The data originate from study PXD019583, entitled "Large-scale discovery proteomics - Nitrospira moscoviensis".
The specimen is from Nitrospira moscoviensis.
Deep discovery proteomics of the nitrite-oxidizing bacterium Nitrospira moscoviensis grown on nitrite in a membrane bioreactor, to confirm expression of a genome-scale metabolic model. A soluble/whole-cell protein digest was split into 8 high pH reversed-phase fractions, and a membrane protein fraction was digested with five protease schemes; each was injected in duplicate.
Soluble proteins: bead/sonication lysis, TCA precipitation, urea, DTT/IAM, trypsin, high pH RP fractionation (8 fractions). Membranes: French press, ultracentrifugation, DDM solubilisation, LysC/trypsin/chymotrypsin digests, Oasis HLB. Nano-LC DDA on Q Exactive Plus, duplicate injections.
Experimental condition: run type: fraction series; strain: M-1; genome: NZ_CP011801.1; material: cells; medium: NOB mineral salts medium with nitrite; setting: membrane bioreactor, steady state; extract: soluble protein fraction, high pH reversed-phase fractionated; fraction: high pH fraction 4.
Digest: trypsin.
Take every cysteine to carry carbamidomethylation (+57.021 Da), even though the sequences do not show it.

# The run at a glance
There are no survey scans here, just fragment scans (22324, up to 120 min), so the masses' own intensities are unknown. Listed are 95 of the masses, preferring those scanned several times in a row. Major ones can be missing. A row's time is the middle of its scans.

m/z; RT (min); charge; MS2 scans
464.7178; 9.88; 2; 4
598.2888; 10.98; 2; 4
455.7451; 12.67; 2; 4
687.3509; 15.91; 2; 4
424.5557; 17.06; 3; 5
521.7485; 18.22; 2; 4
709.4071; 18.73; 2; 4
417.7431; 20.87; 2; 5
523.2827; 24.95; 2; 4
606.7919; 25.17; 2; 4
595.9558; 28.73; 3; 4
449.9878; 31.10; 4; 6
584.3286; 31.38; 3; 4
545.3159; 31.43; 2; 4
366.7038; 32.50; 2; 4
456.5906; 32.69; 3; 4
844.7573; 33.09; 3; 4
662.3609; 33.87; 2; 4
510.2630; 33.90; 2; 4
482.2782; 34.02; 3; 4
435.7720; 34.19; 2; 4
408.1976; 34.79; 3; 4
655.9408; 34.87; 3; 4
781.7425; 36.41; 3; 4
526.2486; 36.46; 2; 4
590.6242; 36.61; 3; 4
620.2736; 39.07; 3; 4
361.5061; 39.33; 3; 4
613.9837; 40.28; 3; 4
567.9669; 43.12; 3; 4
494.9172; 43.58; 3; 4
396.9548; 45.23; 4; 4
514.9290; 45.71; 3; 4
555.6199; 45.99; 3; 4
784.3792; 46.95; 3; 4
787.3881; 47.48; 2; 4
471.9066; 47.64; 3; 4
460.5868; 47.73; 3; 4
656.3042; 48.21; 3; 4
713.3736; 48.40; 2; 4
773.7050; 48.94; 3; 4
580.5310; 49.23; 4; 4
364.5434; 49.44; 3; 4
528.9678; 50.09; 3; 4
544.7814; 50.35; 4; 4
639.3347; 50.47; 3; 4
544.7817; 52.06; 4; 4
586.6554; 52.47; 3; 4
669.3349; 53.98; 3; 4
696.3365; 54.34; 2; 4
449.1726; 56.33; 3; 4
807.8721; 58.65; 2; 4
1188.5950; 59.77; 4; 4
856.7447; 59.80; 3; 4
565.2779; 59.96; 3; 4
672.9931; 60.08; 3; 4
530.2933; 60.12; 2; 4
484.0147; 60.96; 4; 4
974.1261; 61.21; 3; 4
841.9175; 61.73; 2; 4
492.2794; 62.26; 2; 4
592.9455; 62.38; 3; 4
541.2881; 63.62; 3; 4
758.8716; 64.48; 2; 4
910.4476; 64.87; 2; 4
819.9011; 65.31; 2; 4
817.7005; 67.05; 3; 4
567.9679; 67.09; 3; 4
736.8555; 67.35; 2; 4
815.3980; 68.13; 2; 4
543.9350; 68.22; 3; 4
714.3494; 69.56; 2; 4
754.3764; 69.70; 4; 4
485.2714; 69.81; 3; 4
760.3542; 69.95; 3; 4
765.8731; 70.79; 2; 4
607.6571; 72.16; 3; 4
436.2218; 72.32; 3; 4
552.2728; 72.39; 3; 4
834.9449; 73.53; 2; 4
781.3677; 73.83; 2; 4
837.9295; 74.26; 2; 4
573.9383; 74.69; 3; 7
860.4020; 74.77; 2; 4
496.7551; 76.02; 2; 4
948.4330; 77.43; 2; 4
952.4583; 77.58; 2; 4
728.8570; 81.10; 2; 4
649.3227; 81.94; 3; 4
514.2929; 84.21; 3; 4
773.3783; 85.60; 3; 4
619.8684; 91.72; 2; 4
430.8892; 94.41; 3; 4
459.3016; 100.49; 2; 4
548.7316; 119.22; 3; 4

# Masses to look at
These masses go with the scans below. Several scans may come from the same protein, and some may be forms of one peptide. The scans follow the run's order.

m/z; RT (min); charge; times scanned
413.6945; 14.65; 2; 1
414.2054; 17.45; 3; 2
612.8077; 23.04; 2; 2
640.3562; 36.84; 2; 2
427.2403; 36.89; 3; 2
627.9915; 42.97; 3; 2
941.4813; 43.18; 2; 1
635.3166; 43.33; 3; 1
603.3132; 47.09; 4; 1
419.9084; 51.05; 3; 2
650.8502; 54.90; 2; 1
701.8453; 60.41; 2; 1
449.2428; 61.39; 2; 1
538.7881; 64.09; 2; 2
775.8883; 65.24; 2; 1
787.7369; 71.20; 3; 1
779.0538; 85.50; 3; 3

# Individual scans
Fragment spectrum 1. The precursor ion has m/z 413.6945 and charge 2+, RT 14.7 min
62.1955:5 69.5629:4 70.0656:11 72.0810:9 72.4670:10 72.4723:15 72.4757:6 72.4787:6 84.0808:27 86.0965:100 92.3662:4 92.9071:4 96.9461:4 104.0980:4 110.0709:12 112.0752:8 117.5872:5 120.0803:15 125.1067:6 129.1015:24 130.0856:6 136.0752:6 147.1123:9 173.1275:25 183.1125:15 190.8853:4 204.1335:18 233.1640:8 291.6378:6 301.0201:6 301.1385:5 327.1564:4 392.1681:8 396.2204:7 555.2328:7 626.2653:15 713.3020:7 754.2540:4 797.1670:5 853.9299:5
Assignment: LSAYGCR (near certain, 99%)
Protein: Cobalt-precorrin-8X methylmutase (cbiC, A0A0K2GAX8)
Identified fragments: {"86.0965": "imm. L/I", "136.0752": "imm. Y", "173.1275": "a2", "183.1125": "b2-H2O", "392.1681": "y3", "555.2328": "y4", "626.2653": "y5", "713.3020": "y6"}

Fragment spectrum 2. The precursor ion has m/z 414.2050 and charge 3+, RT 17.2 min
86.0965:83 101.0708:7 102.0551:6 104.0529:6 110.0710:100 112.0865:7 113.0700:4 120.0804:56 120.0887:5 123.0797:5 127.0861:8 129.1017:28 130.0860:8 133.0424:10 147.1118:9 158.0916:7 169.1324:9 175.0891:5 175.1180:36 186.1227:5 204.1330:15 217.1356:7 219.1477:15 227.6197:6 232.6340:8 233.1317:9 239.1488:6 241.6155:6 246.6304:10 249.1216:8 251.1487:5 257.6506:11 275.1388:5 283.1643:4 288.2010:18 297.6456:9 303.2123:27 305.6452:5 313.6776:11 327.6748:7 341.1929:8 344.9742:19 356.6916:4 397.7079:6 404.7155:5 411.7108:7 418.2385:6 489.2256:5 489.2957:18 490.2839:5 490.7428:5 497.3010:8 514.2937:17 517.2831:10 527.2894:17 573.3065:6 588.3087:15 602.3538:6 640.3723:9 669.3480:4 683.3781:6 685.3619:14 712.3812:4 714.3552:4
Assignment: M(ox)LSAHGNPELR (near certain, 99%)
Protein: Addiction module antidote protein (NITMOv2_0923, A0A0K2G9T5)
Identified fragments: {"86.0965": "imm. L/I", "102.0551": "imm. E", "104.0529": "imm. M", "110.0710": "imm. H", "112.0865": "imm. R-NH3", "158.0916": "y1-NH3", "175.1180": "y1", "233.1317": "a2", "257.6506": "y4²⁺", "288.2010": "y2", "411.7108": "y7²⁺", "490.7428": "y9²⁺", "514.2937": "y4", "685.3619": "y6"}

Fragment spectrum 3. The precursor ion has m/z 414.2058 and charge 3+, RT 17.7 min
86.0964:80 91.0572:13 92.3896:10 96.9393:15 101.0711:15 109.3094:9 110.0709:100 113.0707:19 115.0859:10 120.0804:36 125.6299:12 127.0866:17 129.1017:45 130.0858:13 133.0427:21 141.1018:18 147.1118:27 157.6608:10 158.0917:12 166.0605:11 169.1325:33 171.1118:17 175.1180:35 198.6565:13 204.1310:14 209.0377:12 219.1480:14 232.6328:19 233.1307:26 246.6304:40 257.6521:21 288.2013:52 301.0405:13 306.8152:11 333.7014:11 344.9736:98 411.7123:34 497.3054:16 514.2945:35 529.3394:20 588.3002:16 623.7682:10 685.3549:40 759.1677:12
Same precursor as scan 2 and at about the same time. Recurring here: scan 2's y1, y2, y4, y4²⁺, y6 and y7²⁺.
Assignment: M(ox)LSAHGNPELR (near certain, 99%)
Protein: Addiction module antidote protein (NITMOv2_0923, A0A0K2G9T5)
Identified fragments: {"86.0964": "imm. L/I", "110.0709": "imm. H", "158.0917": "y1-NH3", "175.1180": "y1", "233.1307": "a2", "257.6521": "y4²⁺", "288.2013": "y2", "411.7123": "y7²⁺", "514.2945": "y4", "685.3549": "y6"}

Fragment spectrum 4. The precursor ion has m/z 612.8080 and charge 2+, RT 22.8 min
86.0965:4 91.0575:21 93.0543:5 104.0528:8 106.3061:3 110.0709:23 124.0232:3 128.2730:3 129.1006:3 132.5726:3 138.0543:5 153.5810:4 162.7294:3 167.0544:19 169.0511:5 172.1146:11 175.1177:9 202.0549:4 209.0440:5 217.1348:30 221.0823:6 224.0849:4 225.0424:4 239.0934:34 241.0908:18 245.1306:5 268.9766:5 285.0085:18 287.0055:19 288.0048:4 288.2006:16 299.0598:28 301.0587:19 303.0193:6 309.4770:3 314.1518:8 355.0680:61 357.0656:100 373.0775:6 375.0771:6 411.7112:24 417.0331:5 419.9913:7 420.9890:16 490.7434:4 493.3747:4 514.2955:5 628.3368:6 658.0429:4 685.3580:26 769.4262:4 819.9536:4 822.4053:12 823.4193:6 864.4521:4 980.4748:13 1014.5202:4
Relative to scan 2, the neutral mass is about 15.99 Da lighter. Shared peaks include that scan's y1, y2, y4, y6, y7²⁺ and y9²⁺.
Assignment: MLSAHGNPELR (near certain, 99%)
Protein: Addiction module antidote protein (NITMOv2_0923, A0A0K2G9T5)
Identified fragments: {"86.0965": "imm. L/I", "104.0528": "imm. M", "110.0709": "imm. H", "175.1177": "y1", "217.1348": "a2", "245.1306": "b2", "288.2006": "y2", "314.1518": "b3-H2O", "411.7112": "y7²⁺", "490.7434": "y9²⁺", "514.2955": "y4", "628.3368": "y5", "685.3580": "y6", "980.4748": "y9"}

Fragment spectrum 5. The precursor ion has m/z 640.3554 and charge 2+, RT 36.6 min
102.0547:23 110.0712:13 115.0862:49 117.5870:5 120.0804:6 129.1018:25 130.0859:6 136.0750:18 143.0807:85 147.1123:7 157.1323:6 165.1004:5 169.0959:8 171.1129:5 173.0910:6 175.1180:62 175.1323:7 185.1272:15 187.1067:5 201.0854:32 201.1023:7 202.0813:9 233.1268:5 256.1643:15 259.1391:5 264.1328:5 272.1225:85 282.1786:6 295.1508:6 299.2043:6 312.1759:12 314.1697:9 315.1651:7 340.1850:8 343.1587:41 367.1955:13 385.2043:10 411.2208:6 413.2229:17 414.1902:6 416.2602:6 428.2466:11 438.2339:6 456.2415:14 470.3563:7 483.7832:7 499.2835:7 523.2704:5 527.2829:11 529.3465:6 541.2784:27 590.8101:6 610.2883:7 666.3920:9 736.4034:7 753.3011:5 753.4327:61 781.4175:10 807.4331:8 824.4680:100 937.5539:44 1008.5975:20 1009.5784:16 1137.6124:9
Assignment: AAEALALVQTHR (near certain, 99%)
Protein: Uncharacterized protein (NITMOv2_1741, A0A0K2GB14)
Identified fragments: {"102.0547": "imm. E", "110.0712": "imm. H", "115.0862": "a2", "143.0807": "b2", "157.1323": "internal AL-CO", "173.0910": "internal AE-CO", "175.1180": "y1", "185.1272": "internal AL", "201.0854": "internal AE", "256.1643": "internal ALA", "272.1225": "b3", "295.1508": "y2-NH3", "312.1759": "y2", "314.1697": "internal EAL", "315.1651": "a4", "343.1587": "b4", "385.2043": "internal AEAL", "413.2229": "y3", "428.2466": "a5", "438.2339": "b5-H2O", "456.2415": "b5", "499.2835": "a6", "523.2704": "y4-H2O", "527.2829": "b6", "541.2784": "y4", "736.4034": "y6-NH3", "753.4327": "y6", "824.4680": "y7", "937.5539": "y8", "1008.5975": "y9"}

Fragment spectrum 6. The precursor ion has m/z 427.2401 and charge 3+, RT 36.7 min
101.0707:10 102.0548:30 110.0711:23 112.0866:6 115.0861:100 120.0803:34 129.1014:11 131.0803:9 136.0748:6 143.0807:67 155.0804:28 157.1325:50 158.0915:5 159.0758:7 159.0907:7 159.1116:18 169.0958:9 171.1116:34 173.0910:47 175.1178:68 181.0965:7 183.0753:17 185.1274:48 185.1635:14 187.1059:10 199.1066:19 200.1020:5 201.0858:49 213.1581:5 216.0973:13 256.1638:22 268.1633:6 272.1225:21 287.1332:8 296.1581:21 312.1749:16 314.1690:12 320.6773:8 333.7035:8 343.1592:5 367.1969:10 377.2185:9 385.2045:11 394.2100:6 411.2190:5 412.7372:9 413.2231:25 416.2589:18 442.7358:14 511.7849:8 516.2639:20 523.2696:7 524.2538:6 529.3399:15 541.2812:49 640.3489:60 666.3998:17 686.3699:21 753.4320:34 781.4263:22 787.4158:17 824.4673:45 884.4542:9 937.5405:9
Same neutral mass as scan 5, in a different charge state and at about the same time. Recurring here: that scan's b3, b4, y1, y2, y3, y4, y6 and y7.
Assignment: AAEALALVQTHR (near certain, 99%)
Protein: Uncharacterized protein (NITMOv2_1741, A0A0K2GB14)
Identified fragments: {"101.0707": "imm. Q", "102.0548": "imm. E", "110.0711": "imm. H", "112.0866": "imm. R-NH3", "115.0861": "a2", "143.0807": "b2", "157.1325": "internal AL-CO", "158.0915": "y1-NH3", "173.0910": "internal AE-CO", "175.1178": "y1", "183.0753": "internal AE-H2O", "185.1274": "internal AL", "185.1635": "internal LV-CO", "201.0858": "internal AE", "213.1581": "internal LV", "256.1638": "internal ALA", "272.1225": "b3", "296.1581": "internal EAL-H2O", "312.1749": "y2", "314.1690": "internal EAL", "320.6773": "y5²⁺", "343.1592": "b4", "377.2185": "y6²⁺", "385.2045": "internal AEAL", "412.7372": "y7²⁺", "413.2231": "y3", "523.2696": "y4-H2O", "524.2538": "y4-NH3", "541.2812": "y4", "640.3489": "y5", "753.4320": "y6", "824.4673": "y7"}
Apparently also in the isolation window: VSAGAIDHIAVAR (3+, m/z 427.24): b2 187.1059, y4 416.2589, y5 529.3399, y6 666.3998, y7 781.4263

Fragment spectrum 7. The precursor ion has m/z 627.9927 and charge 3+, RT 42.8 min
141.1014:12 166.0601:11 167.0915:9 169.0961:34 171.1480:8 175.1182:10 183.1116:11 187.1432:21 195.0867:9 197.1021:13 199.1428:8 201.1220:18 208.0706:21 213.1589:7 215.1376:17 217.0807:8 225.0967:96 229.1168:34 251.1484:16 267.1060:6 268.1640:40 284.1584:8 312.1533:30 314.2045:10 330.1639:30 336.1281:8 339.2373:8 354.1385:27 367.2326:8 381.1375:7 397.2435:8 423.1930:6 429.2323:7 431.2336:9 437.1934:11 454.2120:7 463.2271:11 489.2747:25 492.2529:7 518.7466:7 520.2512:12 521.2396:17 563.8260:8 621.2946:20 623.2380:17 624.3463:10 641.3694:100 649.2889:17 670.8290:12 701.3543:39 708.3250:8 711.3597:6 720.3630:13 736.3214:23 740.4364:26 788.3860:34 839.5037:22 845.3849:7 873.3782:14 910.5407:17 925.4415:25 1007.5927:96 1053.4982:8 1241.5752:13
Assignment: IDTIVVSTQHSPDVTNR (near certain, 99%)
Protein: S-adenosylmethionine synthase (metK, A0A0K2G880)
Identified fragments: {"175.1182": "y1", "201.1220": "a2", "229.1168": "b2", "312.1533": "b3-H2O", "314.2045": "internal TIV", "330.1639": "b3", "429.2323": "internal DTIV", "463.2271": "y8²⁺", "489.2747": "y4", "518.7466": "y9-NH3²⁺", "621.2946": "y11²⁺", "670.8290": "y12²⁺", "701.3543": "y6", "711.3597": "y13-H2O²⁺", "720.3630": "y13²⁺", "788.3860": "y7", "925.4415": "y8", "1053.4982": "y9", "1241.5752": "y11"}
Apparently also in the isolation window: SHEGPDLHPAVVPLAQGR (3+, m/z 627.33): b2 225.0967, b3 354.1385, y4 431.2336, b6 623.2380, y6 641.3694, b7 736.3214, y7 740.4364, y8 839.5037, b8 873.3782, y9 910.5407, y10 1007.5927

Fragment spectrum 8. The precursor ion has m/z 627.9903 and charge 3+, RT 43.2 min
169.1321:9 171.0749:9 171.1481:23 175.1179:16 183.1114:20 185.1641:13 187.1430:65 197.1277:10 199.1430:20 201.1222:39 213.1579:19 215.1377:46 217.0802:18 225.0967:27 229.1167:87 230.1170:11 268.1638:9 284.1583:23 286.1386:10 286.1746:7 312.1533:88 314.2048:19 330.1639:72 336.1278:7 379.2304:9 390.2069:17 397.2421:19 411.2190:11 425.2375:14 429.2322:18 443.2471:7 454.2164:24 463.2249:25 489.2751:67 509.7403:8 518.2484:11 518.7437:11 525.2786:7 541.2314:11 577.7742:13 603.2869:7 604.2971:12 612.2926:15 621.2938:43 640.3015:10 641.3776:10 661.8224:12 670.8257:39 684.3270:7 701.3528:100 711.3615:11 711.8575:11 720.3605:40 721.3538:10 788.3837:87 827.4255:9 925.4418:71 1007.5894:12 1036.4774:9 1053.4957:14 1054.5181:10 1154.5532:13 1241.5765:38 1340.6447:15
Same precursor as scan 7 and at about the same time. The peaks in common include scan 7's y7, y8, y8²⁺, y9, y11, y11²⁺, y12²⁺ and y13²⁺.
Assignment: IDTIVVSTQHSPDVTNR (near certain, 99%)
Protein: S-adenosylmethionine synthase (metK, A0A0K2G880)
Identified fragments: {"171.1481": "internal VV-CO", "175.1179": "y1", "185.1641": "internal IV-CO", "187.1430": "internal TI-CO", "197.1277": "internal TI-H2O", "199.1430": "internal VV", "201.1222": "a2", "213.1579": "internal IV", "215.1377": "internal TI", "217.0802": "internal DT", "225.0967": "internal HS", "229.1167": "b2", "268.1638": "internal VVS-H2O", "286.1746": "internal VVS", "312.1533": "b3-H2O", "314.2048": "internal TIV", "330.1639": "b3", "390.2069": "y3", "425.2375": "b4-H2O", "429.2322": "internal DTIV", "443.2471": "b4", "454.2164": "y8-H2O²⁺", "463.2249": "y8²⁺", "489.2751": "y4", "518.2484": "y9-H2O²⁺", "518.7437": "y9-NH3²⁺", "577.7742": "y10²⁺", "604.2971": "y5", "612.2926": "y11-H2O²⁺", "621.2938": "y11²⁺", "641.3776": "b6", "661.8224": "y12-H2O²⁺", "670.8257": "y12²⁺", "684.3270": "y6-NH3", "701.3528": "y6", "711.3615": "y13-H2O²⁺", "711.8575": "y13-H2O²⁺ 13C", "720.3605": "y13²⁺", "788.3837": "y7", "827.4255": "y15²⁺", "925.4418": "y8", "1036.4774": "y9-NH3", "1053.4957": "y9", "1154.5532": "y10", "1241.5765": "y11", "1340.6447": "y12"}

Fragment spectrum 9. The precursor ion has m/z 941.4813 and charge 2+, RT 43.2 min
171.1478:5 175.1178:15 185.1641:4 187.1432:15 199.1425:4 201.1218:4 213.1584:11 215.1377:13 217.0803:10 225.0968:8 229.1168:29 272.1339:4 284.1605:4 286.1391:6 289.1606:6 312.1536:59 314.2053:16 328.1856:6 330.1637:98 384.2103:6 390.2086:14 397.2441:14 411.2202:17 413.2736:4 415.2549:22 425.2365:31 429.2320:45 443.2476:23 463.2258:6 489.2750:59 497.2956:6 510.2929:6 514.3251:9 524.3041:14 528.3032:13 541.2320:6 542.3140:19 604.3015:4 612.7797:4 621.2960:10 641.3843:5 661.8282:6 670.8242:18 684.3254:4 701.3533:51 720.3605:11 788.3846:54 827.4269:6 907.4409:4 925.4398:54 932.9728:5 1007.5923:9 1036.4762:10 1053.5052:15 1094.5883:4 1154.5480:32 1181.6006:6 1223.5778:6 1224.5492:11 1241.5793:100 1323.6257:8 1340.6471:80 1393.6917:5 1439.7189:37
Same neutral mass as scan 8, at another charge and at about the same time. The peaks in common include that scan's y9, y10, y11, y11²⁺, y12, y12²⁺, y13²⁺ and y15²⁺.
Assignment: IDTIVVSTQHSPDVTNR (near certain, 99%)
Protein: S-adenosylmethionine synthase (metK, A0A0K2G880)
Identified fragments: {"171.1478": "internal VV-CO", "175.1178": "y1", "185.1641": "internal IV-CO", "187.1432": "internal TI-CO", "199.1425": "internal VV", "201.1218": "a2", "213.1584": "internal IV", "215.1377": "internal TI", "217.0803": "internal DT", "225.0968": "internal HS", "229.1168": "b2", "272.1339": "y2-NH3", "289.1606": "y2", "312.1536": "b3-H2O", "314.2053": "internal TIV", "330.1637": "b3", "390.2086": "y3", "413.2736": "internal TIVV", "415.2549": "a4", "425.2365": "b4-H2O", "429.2320": "internal DTIV", "443.2476": "b4", "463.2258": "y8²⁺", "489.2750": "y4", "524.3041": "b5-H2O", "542.3140": "b5", "604.3015": "y5", "612.7797": "y11-NH3²⁺", "621.2960": "y11²⁺", "641.3843": "b6", "661.8282": "y12-H2O²⁺", "670.8242": "y12²⁺", "684.3254": "y6-NH3", "701.3533": "y6", "720.3605": "y13²⁺", "788.3846": "y7", "827.4269": "y15²⁺", "907.4409": "y8-H2O", "925.4398": "y8", "932.9728": "prec-NH3²⁺", "1036.4762": "y9-NH3", "1053.5052": "y9", "1154.5480": "y10", "1181.6006": "b11", "1223.5778": "y11-H2O", "1224.5492": "y11-NH3", "1241.5793": "y11", "1323.6257": "y12-NH3", "1340.6471": "y12", "1393.6917": "b13", "1439.7189": "y13"}

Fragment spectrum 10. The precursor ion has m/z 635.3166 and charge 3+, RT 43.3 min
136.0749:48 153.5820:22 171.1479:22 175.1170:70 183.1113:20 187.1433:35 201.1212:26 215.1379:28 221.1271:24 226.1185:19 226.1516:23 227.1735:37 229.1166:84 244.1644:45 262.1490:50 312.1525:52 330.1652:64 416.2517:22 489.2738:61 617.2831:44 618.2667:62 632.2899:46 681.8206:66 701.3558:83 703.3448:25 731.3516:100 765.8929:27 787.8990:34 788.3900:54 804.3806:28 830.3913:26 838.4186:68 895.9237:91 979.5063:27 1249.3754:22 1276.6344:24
Assignment: unidentified

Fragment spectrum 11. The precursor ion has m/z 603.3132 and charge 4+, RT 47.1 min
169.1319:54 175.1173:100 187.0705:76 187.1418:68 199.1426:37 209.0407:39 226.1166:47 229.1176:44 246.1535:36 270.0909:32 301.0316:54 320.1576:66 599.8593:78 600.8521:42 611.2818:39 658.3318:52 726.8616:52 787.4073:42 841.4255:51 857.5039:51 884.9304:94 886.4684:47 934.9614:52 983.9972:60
Assignment: IDTIVVSTQHSPDVTNREIER with an M+1 precursor (very likely, 90%)
Protein: S-adenosylmethionine synthase (metK, A0A0K2G880)
Identified fragments: {"175.1173": "y1", "229.1176": "b2", "658.3318": "y11²⁺", "726.8616": "y12²⁺", "884.9304": "y15²⁺", "983.9972": "y17²⁺"}

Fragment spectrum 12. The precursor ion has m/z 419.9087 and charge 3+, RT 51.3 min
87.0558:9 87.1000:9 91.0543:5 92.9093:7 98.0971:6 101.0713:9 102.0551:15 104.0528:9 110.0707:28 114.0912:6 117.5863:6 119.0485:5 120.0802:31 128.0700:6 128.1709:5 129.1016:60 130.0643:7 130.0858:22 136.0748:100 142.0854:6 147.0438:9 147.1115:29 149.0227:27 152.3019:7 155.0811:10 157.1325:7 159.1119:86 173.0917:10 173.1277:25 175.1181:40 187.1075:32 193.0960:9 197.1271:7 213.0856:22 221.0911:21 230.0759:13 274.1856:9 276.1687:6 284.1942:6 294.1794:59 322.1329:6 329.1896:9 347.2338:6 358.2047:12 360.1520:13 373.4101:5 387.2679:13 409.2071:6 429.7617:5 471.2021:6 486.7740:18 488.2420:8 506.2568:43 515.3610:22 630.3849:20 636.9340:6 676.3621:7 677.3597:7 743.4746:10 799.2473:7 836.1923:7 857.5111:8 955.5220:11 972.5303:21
Assignment: VSVDNLDKLVR (near certain, 99%)
Protein: S-adenosylmethionine synthase (metK, A0A0K2G880)
Identified fragments: {"87.0558": "imm. N", "159.1119": "a2", "175.1181": "y1", "187.1075": "b2", "274.1856": "y2", "387.2679": "y3", "486.7740": "y8²⁺", "515.3610": "y4", "630.3849": "y5", "743.4746": "y6", "857.5111": "y7", "955.5220": "y8-NH3", "972.5303": "y8"}

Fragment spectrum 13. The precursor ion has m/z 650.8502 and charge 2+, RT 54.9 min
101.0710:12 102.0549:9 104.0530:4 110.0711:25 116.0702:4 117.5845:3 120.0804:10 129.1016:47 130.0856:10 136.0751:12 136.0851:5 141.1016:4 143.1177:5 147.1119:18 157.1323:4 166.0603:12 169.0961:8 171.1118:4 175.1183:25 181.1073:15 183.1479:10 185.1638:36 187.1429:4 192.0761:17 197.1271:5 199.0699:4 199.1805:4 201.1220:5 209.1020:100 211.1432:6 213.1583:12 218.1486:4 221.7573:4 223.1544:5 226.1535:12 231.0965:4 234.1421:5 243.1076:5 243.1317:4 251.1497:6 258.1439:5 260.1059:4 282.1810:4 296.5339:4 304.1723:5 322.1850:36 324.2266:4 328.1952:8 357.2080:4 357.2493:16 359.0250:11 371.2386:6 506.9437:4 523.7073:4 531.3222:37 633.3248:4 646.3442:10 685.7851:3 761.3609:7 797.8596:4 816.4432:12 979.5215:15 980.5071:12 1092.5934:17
Assignment: AHLYGLN(deam)SVGLR (near certain, 99%)
Protein: Acyl-[acyl-carrier-protein]--UDP-N-acetylglucosamine O-acyltransferase (lpxA, A0A0K2GG54)
Identified fragments: {"110.0711": "imm. H", "136.0751": "imm. Y", "143.1177": "internal GL-CO", "171.1118": "internal GL", "175.1183": "y1", "181.1073": "a2", "209.1020": "b2", "223.1544": "internal HL-CO", "251.1497": "internal HL", "304.1723": "b3-H2O", "322.1850": "b3", "328.1952": "y3-NH3", "357.2080": "internal SVGL", "531.3222": "y5", "646.3442": "y6", "816.4432": "y8", "979.5215": "y9", "1092.5934": "y10"}

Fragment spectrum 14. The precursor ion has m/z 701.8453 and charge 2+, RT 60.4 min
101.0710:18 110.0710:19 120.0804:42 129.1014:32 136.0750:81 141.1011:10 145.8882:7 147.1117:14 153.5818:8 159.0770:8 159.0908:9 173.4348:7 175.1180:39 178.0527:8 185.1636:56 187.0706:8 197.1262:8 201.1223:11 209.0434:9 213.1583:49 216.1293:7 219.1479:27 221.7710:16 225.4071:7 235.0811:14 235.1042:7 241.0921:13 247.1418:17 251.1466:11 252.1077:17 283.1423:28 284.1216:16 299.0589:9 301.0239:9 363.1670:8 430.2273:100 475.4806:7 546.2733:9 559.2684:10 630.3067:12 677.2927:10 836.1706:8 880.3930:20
Assignment: LVYFSYAEPGEK (near certain, 99%)
Protein: Soluble aldose sugar dehydrogenase YliI (yliI, A0A0K2G8A6)
Identified fragments: {"120.0804": "imm. F", "129.1014": "y1-H2O", "136.0750": "imm. Y", "147.1117": "y1", "159.0770": "internal GE-CO", "185.1636": "a2", "187.0706": "internal GE", "213.1583": "b2", "235.1042": "internal FS", "284.1216": "internal EPG", "430.2273": "y4", "559.2684": "y5", "630.3067": "y6", "880.3930": "y8"}

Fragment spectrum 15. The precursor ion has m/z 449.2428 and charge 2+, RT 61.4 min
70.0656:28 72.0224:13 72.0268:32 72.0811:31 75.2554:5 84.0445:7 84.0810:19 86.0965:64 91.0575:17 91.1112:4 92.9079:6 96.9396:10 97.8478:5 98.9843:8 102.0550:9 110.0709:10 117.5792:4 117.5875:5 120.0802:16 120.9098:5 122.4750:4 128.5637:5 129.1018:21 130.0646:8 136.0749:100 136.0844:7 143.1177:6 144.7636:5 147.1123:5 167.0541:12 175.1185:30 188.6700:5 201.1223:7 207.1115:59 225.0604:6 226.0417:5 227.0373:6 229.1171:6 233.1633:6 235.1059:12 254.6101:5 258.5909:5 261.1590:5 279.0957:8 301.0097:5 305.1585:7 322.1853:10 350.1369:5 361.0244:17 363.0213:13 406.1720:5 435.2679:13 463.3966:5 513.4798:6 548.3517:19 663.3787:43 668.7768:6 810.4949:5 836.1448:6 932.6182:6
Assignment: AYDLLFR (near certain, 99%)
Protein: Acyl-[acyl-carrier-protein]--UDP-N-acetylglucosamine O-acyltransferase (lpxA, A0A0K2GG54)
Identified fragments: {"86.0965": "imm. L/I", "120.0802": "imm. F", "136.0749": "imm. Y", "175.1185": "y1", "201.1223": "internal DL-CO", "207.1115": "a2", "229.1171": "internal DL", "233.1633": "internal LF-CO", "235.1059": "b2", "261.1590": "internal LF", "279.0957": "internal YD", "305.1585": "y2-NH3", "322.1853": "y2", "435.2679": "y3", "548.3517": "y4", "663.3787": "y5"}

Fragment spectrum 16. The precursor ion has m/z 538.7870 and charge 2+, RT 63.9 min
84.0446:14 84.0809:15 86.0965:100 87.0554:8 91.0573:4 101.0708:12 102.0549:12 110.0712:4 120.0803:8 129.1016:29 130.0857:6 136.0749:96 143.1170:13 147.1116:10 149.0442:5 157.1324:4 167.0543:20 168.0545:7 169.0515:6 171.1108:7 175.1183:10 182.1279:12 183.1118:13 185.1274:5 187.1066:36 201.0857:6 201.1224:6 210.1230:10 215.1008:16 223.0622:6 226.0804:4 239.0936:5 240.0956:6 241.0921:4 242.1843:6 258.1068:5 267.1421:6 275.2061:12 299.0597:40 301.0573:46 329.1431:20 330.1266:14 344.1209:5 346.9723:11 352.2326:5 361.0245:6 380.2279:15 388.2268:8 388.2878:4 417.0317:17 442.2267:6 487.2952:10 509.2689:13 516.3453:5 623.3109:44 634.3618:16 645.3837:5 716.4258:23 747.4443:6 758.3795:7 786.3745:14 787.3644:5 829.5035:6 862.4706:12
Assignment: DVDLFVAAAR (near certain, 99%)
Protein: 3-hydroxyacid dehydrogenase (NITMOv2_4821, A0A0K2GK06)
Identified fragments: {"86.0965": "imm. L/I", "120.0803": "imm. F", "175.1183": "y1", "187.1066": "a2", "215.1008": "b2", "330.1266": "b3", "388.2268": "y4", "487.2952": "y5", "634.3618": "y6", "747.4443": "y7", "862.4706": "y8"}

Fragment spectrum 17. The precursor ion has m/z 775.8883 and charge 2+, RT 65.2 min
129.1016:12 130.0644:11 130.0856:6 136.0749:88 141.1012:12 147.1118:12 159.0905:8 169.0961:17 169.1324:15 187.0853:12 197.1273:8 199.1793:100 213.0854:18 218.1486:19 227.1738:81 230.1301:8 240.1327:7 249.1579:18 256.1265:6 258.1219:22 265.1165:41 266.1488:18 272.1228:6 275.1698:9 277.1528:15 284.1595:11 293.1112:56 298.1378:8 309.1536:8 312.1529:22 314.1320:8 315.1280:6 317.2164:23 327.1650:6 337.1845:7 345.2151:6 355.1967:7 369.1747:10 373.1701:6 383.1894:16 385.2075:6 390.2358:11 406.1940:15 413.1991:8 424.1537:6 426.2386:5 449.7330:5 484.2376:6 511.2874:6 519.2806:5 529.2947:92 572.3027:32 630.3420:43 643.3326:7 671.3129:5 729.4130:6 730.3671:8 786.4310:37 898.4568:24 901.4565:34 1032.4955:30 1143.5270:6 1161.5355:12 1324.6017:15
Assignment: ILYEMDGVTPDVAK (near certain, 99%)
Protein: Large ribosomal subunit protein uL16 (rplP, A0A0K2G9J2)
Identified fragments: {"129.1016": "y1-H2O", "130.0856": "y1-NH3", "136.0749": "imm. Y", "147.1118": "y1", "199.1793": "a2", "213.0854": "internal PD", "218.1486": "y2", "227.1738": "b2", "249.1579": "internal LY-CO", "265.1165": "internal YE-CO", "272.1228": "internal DGV", "277.1528": "internal LY", "293.1112": "internal YE", "312.1529": "internal PDV", "314.1320": "internal TPD", "317.2164": "y3", "355.1967": "internal GVTP", "373.1701": "internal DGVT", "383.1894": "internal PDVA", "385.2075": "y8-NH3²⁺", "390.2358": "b3", "406.1940": "internal LYE", "413.1991": "internal VTPD", "424.1537": "internal YEM", "511.2874": "y5-H2O", "519.2806": "b4", "529.2947": "y5", "630.3420": "y6", "729.4130": "y7", "786.4310": "y8", "901.4565": "y9", "1032.4955": "y10", "1143.5270": "y11-H2O", "1161.5355": "y11", "1324.6017": "y12"}
Apparently also in the isolation window: AWVDAGAVSAAPVSAAPASAPAEAGK (3+, m/z 774.72): b2 258.1219, y3 275.1698, y6 572.3027, y7 643.3326, b7 671.3129, y8 730.3671, y10 898.4568

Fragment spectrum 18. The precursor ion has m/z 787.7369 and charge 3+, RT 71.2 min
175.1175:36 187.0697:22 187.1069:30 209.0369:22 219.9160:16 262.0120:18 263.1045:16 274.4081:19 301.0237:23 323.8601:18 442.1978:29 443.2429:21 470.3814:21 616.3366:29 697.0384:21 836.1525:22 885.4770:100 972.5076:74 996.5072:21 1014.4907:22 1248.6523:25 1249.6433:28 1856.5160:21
Assignment: IQGNDSGQTIVYLSPATGEVVGR (very likely, 90%)
Protein: PepSY domain-containing protein (NITMOv2_1615, A0A0K2GAZ8)
Identified fragments: {"175.1175": "y1", "187.0697": "internal GE", "443.2429": "y9²⁺", "616.3366": "y6", "885.4770": "y9", "972.5076": "y10", "1014.4907": "b10", "1248.6523": "y12"}

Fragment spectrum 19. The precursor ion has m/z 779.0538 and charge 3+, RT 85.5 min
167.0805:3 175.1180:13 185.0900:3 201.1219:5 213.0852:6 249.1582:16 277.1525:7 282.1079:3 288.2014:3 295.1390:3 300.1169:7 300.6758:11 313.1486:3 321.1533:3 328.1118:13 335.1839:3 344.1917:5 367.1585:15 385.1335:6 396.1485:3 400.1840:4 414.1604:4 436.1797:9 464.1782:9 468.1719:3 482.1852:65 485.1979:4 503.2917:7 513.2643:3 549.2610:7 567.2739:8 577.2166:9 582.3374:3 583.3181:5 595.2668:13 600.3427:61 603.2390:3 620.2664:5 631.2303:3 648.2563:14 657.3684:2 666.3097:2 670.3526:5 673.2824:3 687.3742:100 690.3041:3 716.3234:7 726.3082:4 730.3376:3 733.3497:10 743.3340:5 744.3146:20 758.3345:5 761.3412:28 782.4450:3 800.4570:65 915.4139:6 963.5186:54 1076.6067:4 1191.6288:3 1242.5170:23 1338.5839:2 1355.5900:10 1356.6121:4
Assignment: unknown

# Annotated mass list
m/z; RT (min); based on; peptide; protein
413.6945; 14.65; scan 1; LSAYGCR; cbiC
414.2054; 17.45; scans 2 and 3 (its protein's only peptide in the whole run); M(ox)LSAHGNPELR; Addiction module antidote protein (A0A0K2G9T5) (rests on one peptide)
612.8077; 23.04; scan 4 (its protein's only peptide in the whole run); MLSAHGNPELR; Addiction module antidote protein (A0A0K2G9T5) (rests on one peptide)
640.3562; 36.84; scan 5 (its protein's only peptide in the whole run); AAEALALVQTHR; Uncharacterized protein (A0A0K2GB14) (rests on one peptide)
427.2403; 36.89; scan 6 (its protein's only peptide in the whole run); AAEALALVQTHR; Uncharacterized protein (A0A0K2GB14) (rests on one peptide)
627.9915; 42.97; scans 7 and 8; IDTIVVSTQHSPDVTNR; metK
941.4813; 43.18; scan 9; IDTIVVSTQHSPDVTNR; metK
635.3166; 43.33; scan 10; unknown; -
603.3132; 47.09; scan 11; IDTIVVSTQHSPDVTNREIER with an M+1 precursor; metK
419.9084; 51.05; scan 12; VSVDNLDKLVR; metK
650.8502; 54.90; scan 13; AHLYGLN(deam)SVGLR; lpxA
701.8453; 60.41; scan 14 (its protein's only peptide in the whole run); LVYFSYAEPGEK; yliI (rests on one peptide)
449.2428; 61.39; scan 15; AYDLLFR; lpxA
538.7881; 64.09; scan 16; DVDLFVAAAR; 3-hydroxyacid dehydrogenase (A0A0K2GK06)
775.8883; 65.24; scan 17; ILYEMDGVTPDVAK; rplP
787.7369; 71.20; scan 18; IQGNDSGQTIVYLSPATGEVVGR; PepSY domain-containing protein (A0A0K2GAZ8)
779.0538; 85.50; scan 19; unknown; -

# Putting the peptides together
- Scans 7, 8, 9, 11 and 12: 3 peptides of S-adenosylmethionine synthase (metK, A0A0K2G880). These scans cover residues 177-197 and 318-328 of its 382 residues.
- Scans 13 and 15: 2 peptides of Acyl-[acyl-carrier-protein]--UDP-N-acetylglucosamine O-acyltransferase (lpxA, A0A0K2GG54). These scans cover residues 188-199 and 214-220 of its 270 residues.